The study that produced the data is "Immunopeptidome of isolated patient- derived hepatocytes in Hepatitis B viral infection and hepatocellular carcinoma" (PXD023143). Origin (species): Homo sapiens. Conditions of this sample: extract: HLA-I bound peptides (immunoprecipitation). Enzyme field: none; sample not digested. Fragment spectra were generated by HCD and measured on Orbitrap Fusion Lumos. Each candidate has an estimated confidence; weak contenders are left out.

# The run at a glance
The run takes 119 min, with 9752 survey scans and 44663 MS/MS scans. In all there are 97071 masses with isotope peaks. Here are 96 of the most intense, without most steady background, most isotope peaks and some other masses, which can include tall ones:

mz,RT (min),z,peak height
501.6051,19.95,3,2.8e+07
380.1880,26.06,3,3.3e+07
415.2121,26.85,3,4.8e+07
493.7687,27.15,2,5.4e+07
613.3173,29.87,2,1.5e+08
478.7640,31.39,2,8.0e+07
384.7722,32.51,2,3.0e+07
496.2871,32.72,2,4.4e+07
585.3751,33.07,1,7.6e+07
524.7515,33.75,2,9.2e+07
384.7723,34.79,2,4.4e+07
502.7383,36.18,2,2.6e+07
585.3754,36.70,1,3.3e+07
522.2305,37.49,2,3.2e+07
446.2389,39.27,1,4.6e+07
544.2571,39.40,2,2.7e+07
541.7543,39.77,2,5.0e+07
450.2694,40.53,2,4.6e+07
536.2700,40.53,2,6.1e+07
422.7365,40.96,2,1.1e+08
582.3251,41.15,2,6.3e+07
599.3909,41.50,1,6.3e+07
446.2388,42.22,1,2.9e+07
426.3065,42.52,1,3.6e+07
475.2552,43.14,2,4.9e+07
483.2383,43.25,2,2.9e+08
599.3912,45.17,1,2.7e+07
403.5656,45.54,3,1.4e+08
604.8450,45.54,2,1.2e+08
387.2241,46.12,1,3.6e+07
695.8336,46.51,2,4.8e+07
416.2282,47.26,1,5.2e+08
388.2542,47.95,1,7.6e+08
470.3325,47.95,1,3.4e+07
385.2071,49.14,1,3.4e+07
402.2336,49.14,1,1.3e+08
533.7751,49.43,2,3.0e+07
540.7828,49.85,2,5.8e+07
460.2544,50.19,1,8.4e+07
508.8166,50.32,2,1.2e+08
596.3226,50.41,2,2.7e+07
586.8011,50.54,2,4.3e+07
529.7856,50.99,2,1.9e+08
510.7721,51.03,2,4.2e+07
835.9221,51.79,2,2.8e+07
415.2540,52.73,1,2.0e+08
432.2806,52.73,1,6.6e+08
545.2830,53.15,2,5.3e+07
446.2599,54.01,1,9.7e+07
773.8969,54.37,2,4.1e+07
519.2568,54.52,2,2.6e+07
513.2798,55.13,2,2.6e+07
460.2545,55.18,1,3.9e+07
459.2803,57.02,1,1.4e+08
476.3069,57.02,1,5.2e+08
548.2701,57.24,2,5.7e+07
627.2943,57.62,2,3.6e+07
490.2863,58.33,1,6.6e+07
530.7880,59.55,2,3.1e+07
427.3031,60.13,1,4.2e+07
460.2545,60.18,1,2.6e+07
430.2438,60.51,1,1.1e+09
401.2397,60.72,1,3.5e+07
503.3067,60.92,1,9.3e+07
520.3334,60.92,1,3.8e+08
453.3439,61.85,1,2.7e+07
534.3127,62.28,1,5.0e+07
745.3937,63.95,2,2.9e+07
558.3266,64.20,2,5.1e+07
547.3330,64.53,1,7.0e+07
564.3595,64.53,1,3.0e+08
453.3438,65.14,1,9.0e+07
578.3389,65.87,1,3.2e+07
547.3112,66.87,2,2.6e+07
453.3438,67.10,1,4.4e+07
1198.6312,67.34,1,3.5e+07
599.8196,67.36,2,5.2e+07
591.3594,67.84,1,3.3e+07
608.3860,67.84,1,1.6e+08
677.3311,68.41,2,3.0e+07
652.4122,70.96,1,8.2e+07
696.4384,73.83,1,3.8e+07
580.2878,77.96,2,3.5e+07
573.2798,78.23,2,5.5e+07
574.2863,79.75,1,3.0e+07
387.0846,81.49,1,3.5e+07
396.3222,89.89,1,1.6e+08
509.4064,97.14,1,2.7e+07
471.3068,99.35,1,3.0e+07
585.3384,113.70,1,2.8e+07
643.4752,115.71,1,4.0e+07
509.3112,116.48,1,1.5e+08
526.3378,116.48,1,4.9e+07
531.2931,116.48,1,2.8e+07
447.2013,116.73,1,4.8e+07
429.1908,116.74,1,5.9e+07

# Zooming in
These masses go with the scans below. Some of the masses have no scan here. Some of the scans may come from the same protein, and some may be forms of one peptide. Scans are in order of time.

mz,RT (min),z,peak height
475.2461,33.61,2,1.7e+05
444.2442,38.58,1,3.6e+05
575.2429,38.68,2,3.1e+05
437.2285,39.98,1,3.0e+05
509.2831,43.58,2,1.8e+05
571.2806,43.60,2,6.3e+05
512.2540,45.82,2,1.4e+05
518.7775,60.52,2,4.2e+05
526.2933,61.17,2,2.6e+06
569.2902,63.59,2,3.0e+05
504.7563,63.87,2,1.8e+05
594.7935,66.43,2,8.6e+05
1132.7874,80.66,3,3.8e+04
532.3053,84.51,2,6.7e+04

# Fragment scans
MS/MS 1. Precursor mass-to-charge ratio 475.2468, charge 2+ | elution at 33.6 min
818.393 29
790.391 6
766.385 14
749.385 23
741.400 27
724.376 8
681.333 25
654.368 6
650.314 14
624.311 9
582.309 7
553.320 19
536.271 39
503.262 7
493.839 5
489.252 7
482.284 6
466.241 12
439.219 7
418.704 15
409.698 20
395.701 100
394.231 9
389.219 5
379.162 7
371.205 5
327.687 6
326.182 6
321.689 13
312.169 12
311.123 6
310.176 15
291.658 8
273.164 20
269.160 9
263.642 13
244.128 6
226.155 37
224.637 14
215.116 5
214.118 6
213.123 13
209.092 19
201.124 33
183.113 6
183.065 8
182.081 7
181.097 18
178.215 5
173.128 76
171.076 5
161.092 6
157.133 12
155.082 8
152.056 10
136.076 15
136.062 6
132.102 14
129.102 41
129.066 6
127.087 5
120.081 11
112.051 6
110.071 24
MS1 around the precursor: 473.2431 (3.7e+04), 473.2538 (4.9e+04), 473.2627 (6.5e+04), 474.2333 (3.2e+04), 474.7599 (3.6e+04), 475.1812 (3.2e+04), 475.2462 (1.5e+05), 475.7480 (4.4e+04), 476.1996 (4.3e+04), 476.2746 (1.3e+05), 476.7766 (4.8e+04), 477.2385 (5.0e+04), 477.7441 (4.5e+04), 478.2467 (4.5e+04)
Peptide candidates:
* [-17.0265]-QPSTARGHL, 99%
From: E3 ubiquitin-protein ligase TRIM8 (TRIM8, Q9BZR9)
Interpreted peaks: 110.071 -> immonium H | 132.102 -> y1 | 181.097 -> a2 | 209.092 -> b2 | 269.160 -> y2 | 326.182 -> y3 | 327.687 -> y6++ | 371.205 -> y7++ | 379.162 -> b4-H2O | 409.698 -> b8++ | 466.241 -> p-H2O++ | 482.284 -> y4 | 553.320 -> y5 | 624.311 -> b6 | 654.368 -> y6 | 681.333 -> b7 | 724.376 -> y7-NH3 | 741.400 -> y7 | 790.391 -> a8 | 818.393 -> b8

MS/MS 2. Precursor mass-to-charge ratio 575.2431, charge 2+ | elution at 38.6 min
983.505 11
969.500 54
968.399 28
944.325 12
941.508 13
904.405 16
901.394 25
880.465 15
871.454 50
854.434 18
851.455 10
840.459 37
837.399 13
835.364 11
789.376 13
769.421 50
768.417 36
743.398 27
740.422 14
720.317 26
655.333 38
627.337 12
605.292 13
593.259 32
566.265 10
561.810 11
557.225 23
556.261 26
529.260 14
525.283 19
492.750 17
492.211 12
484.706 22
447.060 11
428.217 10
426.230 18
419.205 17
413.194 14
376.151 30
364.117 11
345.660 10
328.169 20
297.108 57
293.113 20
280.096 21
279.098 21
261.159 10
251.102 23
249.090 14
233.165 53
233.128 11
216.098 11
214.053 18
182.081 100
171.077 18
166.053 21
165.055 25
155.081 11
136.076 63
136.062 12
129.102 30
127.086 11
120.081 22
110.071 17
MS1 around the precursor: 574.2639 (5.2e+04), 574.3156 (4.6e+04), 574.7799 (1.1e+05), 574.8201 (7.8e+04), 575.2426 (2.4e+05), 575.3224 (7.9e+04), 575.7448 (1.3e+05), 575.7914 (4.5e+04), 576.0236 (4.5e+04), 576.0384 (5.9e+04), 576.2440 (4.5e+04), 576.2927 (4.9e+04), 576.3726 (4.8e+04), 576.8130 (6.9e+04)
Peptide candidates:
* TM[+15.9949]KDTPYDY, 99%
From: Serine/threonine-protein kinase 10 (STK10, O94804)
Interpreted peaks: 136.076 -> immonium Y | 182.081 -> y1 | 249.090 -> b2 | 279.098 -> y2-H2O | 297.108 -> y2 | 345.660 -> b6++ | 376.151 -> PYD internal | 484.706 -> b8++ | 492.211 -> b4 | 529.260 -> b5-CH4SO | 557.225 -> y4 | 593.259 -> b5 | 789.376 -> b7-CH4SO | 835.364 -> b7-H2O | 901.394 -> y7 | 904.405 -> b8-CH4SO | 968.399 -> b8

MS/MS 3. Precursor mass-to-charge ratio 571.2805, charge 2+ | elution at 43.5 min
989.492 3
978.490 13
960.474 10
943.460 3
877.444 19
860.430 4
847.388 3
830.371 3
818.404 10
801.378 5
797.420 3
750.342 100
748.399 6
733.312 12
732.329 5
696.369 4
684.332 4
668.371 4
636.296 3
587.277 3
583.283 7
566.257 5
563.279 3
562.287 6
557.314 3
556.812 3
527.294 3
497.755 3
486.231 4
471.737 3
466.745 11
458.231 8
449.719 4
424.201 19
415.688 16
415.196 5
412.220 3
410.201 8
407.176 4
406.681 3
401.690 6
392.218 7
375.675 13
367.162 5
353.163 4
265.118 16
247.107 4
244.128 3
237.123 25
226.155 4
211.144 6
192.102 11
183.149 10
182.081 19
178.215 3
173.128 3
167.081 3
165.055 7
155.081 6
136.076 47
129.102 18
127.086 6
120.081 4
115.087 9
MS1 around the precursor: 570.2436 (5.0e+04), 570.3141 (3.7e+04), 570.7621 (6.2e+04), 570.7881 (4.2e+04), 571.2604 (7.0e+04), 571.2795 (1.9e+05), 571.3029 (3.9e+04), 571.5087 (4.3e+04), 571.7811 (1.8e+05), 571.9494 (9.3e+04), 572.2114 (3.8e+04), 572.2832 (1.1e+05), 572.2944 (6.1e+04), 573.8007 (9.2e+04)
Peptide candidates:
* YTEKNNPLY, 99%
From: Cell surface glycoprotein CD200 receptor 1 (CD200R1, Q8TD46)
Interpreted peaks: 136.076 -> immonium Y | 182.081 -> y1 | 183.149 -> PL-CO internal | 211.144 -> PL internal | 237.123 -> a2 | 247.107 -> b2-H2O | 265.118 -> b2 | 367.162 -> b6-NH3++ | 375.675 -> b6++ | 392.218 -> y3 | 415.196 -> b7-H2O++ | 415.688 -> b7-NH3++ | 424.201 -> b7++ | 471.737 -> b8-H2O++ | 486.231 -> EKNN internal | 636.296 -> b5 | 732.329 -> b6-H2O | 733.312 -> b6-NH3 | 748.399 -> y6 | 750.342 -> b6 | 830.371 -> b7-NH3 | 847.388 -> b7 | 877.444 -> y7 | 943.460 -> b8-NH3 | 960.474 -> b8 | 978.490 -> y8

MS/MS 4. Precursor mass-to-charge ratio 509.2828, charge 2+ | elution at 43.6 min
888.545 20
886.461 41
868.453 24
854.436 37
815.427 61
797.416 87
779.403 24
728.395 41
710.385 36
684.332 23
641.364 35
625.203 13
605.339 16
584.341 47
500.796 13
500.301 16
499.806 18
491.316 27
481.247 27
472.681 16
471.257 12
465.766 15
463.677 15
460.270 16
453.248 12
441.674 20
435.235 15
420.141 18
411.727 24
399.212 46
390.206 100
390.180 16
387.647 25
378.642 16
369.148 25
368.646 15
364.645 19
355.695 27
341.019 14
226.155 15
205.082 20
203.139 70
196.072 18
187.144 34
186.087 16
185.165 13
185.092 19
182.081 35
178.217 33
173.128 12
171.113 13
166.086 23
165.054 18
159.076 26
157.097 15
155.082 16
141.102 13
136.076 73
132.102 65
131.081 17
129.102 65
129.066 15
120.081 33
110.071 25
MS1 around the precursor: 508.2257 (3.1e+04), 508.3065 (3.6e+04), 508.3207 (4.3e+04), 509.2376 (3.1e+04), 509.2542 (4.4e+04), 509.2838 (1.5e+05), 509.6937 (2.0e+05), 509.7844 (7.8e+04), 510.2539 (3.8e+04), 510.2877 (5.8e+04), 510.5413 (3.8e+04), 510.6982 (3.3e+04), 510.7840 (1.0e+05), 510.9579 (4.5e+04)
Peptide candidates:
* SPKSALGSSAL, 99%
From: Tyrosine-protein kinase Fer (FER, P16591)
Interpreted peaks: 132.102 -> y1 | 157.097 -> a2 | 185.092 -> b2 | 203.139 -> y2 | 355.695 -> b8-H2O++ | 399.212 -> b9-H2O++ | 453.248 -> b5-H2O | 465.766 -> y10++ | 471.257 -> b5 | 584.341 -> b6 | 641.364 -> b7 | 710.385 -> b8-H2O | 728.395 -> b8 | 797.416 -> b9-H2O | 815.427 -> b9 | 868.453 -> b10-H2O | 886.461 -> b10

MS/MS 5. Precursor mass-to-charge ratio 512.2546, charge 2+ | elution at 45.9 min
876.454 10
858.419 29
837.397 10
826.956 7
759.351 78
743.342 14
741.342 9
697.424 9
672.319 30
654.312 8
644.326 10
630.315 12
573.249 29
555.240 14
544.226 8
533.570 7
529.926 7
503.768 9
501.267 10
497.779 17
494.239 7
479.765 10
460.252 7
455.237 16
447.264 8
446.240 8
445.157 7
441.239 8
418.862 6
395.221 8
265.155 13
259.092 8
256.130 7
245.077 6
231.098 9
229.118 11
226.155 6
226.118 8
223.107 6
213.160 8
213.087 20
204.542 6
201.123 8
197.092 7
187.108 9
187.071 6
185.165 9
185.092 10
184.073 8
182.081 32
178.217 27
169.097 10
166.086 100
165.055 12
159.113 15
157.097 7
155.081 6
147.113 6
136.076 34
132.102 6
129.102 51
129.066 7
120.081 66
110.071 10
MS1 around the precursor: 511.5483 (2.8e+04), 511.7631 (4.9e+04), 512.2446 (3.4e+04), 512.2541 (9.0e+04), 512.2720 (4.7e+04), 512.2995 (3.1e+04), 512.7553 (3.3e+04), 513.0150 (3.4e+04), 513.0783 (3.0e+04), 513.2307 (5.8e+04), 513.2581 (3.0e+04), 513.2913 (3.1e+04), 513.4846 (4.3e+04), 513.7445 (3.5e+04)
Peptide candidates:
* SVKGEEEVF, 90%
From: Nuclear factor of activated T-cells 5 (NFAT5, O94916)
Interpreted peaks: 120.081 -> immonium F | 159.113 -> a2 | 166.086 -> y1 | 169.097 -> b2-H2O | 187.108 -> b2 | 265.155 -> y2 | 445.157 -> GEEE internal | 501.267 -> b5 | 630.315 -> b6 | 741.342 -> b7-H2O | 759.351 -> b7 | 837.397 -> y7 | 858.419 -> b8

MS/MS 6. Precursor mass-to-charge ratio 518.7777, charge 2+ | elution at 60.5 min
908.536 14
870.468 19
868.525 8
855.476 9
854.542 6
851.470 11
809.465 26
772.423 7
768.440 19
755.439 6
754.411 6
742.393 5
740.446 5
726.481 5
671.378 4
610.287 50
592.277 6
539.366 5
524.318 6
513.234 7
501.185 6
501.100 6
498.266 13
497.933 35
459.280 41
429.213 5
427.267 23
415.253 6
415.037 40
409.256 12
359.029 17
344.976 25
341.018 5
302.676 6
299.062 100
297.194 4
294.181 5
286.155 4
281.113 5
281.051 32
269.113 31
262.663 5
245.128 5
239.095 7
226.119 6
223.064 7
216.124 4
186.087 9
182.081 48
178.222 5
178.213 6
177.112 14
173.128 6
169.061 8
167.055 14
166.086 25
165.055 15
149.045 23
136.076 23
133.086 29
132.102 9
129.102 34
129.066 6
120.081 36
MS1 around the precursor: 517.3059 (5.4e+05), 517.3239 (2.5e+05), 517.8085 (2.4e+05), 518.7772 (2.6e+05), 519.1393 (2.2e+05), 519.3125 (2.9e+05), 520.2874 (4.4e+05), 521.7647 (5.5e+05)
Peptide candidates:
* GQKLPPFSY, 99%
From: Peroxisomal multifunctional enzyme type 2 (HSD17B4, P51659)
Interpreted peaks: 120.081 -> immonium F | 136.076 -> immonium Y | 169.061 -> b2-NH3 | 182.081 -> y1 | 186.087 -> b2 | 262.663 -> b5++ | 269.113 -> y2 | 302.676 -> b6-NH3++ | 409.256 -> b4-H2O | 427.267 -> b4 | 429.213 -> PPFS internal | 513.234 -> y4 | 524.318 -> b5 | 592.277 -> y5-H2O | 610.287 -> y5 | 740.446 -> a7 | 768.440 -> b7 | 851.470 -> y7 | 855.476 -> b8

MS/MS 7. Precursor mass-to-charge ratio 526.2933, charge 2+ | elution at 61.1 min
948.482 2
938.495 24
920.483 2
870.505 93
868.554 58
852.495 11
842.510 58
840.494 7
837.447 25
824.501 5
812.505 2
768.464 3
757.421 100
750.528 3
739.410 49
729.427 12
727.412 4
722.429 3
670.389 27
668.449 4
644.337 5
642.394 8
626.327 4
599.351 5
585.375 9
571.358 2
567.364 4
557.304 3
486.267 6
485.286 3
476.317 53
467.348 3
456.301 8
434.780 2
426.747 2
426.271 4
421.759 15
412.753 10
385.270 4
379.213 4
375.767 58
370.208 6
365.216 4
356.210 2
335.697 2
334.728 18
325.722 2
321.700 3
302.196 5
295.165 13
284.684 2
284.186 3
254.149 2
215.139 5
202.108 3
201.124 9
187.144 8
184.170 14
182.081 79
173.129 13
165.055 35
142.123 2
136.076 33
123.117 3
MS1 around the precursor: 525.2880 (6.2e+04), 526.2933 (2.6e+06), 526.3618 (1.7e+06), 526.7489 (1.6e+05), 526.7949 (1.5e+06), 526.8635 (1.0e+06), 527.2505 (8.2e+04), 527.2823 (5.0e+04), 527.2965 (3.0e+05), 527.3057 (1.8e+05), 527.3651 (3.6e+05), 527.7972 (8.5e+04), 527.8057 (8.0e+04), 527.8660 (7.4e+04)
Peptide candidates:
* LTDRLASLY, 99%
From: FHF complex subunit HOOK interacting protein 2A (FHIP2A, Q5W0V3)
Interpreted peaks: 136.076 -> immonium Y | 173.129 -> SL-CO internal | 182.081 -> y1 | 187.144 -> a2 | 201.124 -> SL internal | 215.139 -> b2 | 295.165 -> y2 | 335.697 -> b6++ | 370.208 -> b7-H2O++ | 379.213 -> b7++ | 426.747 -> b8-H2O++ | 486.267 -> b4 | 571.358 -> a5 | 599.351 -> b5 | 642.394 -> a6 | 670.389 -> b6 | 729.427 -> a7 | 739.410 -> b7-H2O | 757.421 -> b7 | 837.447 -> y7 | 842.510 -> a8 | 852.495 -> b8-H2O | 870.505 -> b8 | 920.483 -> y8-H2O | 938.495 -> y8

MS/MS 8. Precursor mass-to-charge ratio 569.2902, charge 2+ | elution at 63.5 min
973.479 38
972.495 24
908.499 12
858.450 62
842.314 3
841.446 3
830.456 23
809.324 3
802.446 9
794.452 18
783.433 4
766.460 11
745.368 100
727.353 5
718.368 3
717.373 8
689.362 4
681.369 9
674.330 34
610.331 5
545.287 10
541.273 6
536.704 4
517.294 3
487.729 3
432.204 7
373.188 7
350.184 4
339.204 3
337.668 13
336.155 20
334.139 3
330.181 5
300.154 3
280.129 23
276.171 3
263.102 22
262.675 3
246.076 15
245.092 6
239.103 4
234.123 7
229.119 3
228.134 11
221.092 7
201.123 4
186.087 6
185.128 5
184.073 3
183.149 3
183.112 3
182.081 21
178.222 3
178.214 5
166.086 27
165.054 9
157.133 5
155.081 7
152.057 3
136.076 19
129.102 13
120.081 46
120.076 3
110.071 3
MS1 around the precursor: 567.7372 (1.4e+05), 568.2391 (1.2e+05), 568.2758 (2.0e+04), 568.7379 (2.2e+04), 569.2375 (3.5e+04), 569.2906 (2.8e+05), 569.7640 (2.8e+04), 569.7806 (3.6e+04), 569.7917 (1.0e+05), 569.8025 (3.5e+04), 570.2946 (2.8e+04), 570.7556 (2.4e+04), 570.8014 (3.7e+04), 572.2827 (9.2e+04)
Peptide candidates:
* RQM[+15.9949]LEALNF, 99%
From: Serine/threonine-protein kinase 10 (STK10, O94804)
Interpreted peaks: 120.081 -> immonium F | 157.133 -> AL-CO internal | 166.086 -> y1 | 185.128 -> AL internal | 228.134 -> LN internal | 263.102 -> y2-NH3 | 280.129 -> y2 | 337.668 -> b5++ | 373.188 -> b6++ | 432.204 -> b3 | 517.294 -> a4 | 545.287 -> b4 | 610.331 -> b5-CH4SO | 674.330 -> b5 | 681.369 -> b6-CH4SO | 717.373 -> a6 | 727.353 -> b6-H2O | 745.368 -> b6 | 794.452 -> b7-CH4SO | 830.456 -> a7 | 858.450 -> b7 | 908.499 -> b8-CH4SO | 972.495 -> b8

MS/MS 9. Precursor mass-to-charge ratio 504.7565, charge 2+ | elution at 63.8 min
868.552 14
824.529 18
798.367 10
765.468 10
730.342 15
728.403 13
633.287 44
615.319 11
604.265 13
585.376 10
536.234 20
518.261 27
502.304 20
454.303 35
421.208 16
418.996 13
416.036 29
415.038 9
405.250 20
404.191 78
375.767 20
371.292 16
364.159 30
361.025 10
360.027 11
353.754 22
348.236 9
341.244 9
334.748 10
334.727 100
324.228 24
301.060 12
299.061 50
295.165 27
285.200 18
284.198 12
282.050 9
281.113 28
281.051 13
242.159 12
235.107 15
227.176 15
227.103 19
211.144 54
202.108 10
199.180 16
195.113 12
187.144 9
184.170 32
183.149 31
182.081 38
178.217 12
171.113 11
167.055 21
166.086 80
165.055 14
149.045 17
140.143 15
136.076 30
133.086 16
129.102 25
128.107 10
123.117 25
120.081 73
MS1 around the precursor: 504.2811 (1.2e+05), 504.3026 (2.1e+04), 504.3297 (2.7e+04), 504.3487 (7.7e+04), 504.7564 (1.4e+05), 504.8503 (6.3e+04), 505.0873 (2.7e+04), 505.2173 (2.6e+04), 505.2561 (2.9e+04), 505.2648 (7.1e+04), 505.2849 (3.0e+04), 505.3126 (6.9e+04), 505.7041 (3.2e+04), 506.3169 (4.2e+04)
Peptide candidates:
* IPPPPPEDF, 98%
From: Zyxin (ZYX, Q15942)
Interpreted peaks: 120.081 -> immonium F | 166.086 -> y1 | 183.149 -> a2 | 211.144 -> b2 | 281.113 -> y2 | 405.250 -> b4 | 421.208 -> PPPE internal | 502.304 -> b5 | 518.261 -> PPPPE internal | 536.234 -> PPPED internal | 604.265 -> y5 | 615.319 -> PPPPPE internal | 633.287 -> PPPPED internal | 728.403 -> b7 | 798.367 -> y7

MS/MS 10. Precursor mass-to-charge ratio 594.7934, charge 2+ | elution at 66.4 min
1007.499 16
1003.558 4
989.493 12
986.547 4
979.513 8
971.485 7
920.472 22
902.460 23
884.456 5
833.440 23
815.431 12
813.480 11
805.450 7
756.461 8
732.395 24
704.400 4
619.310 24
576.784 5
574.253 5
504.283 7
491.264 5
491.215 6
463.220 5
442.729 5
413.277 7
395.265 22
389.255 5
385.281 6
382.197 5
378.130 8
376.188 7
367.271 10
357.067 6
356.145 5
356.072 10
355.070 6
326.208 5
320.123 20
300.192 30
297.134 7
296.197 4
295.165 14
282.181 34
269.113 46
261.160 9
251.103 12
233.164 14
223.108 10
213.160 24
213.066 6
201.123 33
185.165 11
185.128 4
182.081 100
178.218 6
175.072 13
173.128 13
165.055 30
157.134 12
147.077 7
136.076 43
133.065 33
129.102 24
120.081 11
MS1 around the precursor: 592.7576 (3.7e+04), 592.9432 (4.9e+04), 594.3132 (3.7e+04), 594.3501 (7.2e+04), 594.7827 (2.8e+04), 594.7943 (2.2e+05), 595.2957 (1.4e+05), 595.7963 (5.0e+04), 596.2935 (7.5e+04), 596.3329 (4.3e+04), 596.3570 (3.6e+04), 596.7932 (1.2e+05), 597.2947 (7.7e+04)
Peptide candidates:
* KLFDDLTSSY, 99%
From: Serine/threonine-protein phosphatase 2A 56 kDa regulatory subunit alpha isoform (PPP2R5A, Q15172)
Interpreted peaks: 120.081 -> immonium F | 136.076 -> immonium Y | 147.077 -> SS-CO internal | 175.072 -> SS internal | 182.081 -> y1 | 233.164 -> LF-CO internal | 251.103 -> y2-H2O | 261.160 -> LF internal | 269.113 -> y2 | 356.145 -> y3 | 376.188 -> LFD internal | 378.130 -> FDD internal | 389.255 -> b3 | 491.215 -> LFDD internal | 504.283 -> b4 | 619.310 -> b5 | 704.400 -> a6 | 732.395 -> b6 | 805.450 -> a7 | 815.431 -> b7-H2O | 833.440 -> b7 | 902.460 -> b8-H2O | 920.472 -> b8 | 979.513 -> a9 | 989.493 -> b9-H2O | 1007.499 -> b9

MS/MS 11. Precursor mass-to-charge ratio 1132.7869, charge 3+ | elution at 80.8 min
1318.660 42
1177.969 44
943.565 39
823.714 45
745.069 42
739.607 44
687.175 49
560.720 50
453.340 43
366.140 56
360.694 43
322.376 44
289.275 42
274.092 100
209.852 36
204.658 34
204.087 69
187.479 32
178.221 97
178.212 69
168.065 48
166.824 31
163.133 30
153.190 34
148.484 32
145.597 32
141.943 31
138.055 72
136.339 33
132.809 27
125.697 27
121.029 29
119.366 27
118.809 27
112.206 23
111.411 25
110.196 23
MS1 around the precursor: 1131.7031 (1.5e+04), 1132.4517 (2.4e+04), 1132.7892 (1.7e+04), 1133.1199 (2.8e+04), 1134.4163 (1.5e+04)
Peptide candidates: no peptide assigned

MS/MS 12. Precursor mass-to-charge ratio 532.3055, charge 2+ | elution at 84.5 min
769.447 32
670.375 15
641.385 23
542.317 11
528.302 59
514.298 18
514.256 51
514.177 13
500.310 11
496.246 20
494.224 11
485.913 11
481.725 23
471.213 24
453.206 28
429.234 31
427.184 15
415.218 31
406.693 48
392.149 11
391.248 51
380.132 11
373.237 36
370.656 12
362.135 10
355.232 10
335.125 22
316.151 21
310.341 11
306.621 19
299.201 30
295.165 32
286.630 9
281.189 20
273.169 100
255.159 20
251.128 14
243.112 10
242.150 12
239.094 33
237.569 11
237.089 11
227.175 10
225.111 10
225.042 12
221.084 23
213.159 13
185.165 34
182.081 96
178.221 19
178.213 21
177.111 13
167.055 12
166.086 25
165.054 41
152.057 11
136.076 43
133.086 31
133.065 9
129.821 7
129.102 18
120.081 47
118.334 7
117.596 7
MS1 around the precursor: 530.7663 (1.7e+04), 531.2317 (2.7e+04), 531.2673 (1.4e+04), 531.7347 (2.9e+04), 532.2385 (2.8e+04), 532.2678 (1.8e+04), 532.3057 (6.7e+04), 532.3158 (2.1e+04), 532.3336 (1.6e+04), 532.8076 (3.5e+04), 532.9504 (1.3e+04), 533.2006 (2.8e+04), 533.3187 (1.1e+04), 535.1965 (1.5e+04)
Peptide candidates:
* IVSDLIQIY, 95%
From: Cyclin-Q (CCNQ, Q8N1B3)
Interpreted peaks: 136.076 -> immonium Y | 182.081 -> y1 | 185.165 -> a2 | 213.159 -> b2 | 295.165 -> y2 | 316.151 -> SDL internal | 355.232 -> LIQ internal | 415.218 -> b4 | 429.234 -> SDLI internal | 500.310 -> a5 | 528.302 -> b5 | 641.385 -> b6 | 769.447 -> b7

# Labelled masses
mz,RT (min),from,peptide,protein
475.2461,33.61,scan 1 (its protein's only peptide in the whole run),[-17.0265]-QPSTARGHL,TRIM8 (rests on one peptide)
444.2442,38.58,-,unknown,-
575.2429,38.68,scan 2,TM[+15.9949]KDTPYDY,STK10
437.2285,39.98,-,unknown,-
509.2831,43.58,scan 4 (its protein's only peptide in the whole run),SPKSALGSSAL,FER (rests on one peptide)
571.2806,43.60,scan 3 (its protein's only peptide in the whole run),YTEKNNPLY,CD200R1 (rests on one peptide)
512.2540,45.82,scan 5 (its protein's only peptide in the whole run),SVKGEEEVF,NFAT5 (rests on one peptide)
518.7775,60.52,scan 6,GQKLPPFSY,HSD17B4
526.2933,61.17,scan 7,LTDRLASLY,FHIP2A
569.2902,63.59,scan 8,RQM[+15.9949]LEALNF,STK10
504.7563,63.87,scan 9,IPPPPPEDF,ZYX
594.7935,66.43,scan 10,KLFDDLTSSY,PPP2R5A
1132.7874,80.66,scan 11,unknown,-
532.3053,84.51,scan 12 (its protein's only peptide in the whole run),IVSDLIQIY,CCNQ (rests on one peptide)

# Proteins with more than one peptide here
- Scans 2 and 8: 2 peptides of Serine/threonine-protein kinase 10 (STK10, O94804). These scans cover residues 139-147 and 208-216 of its 968 residues.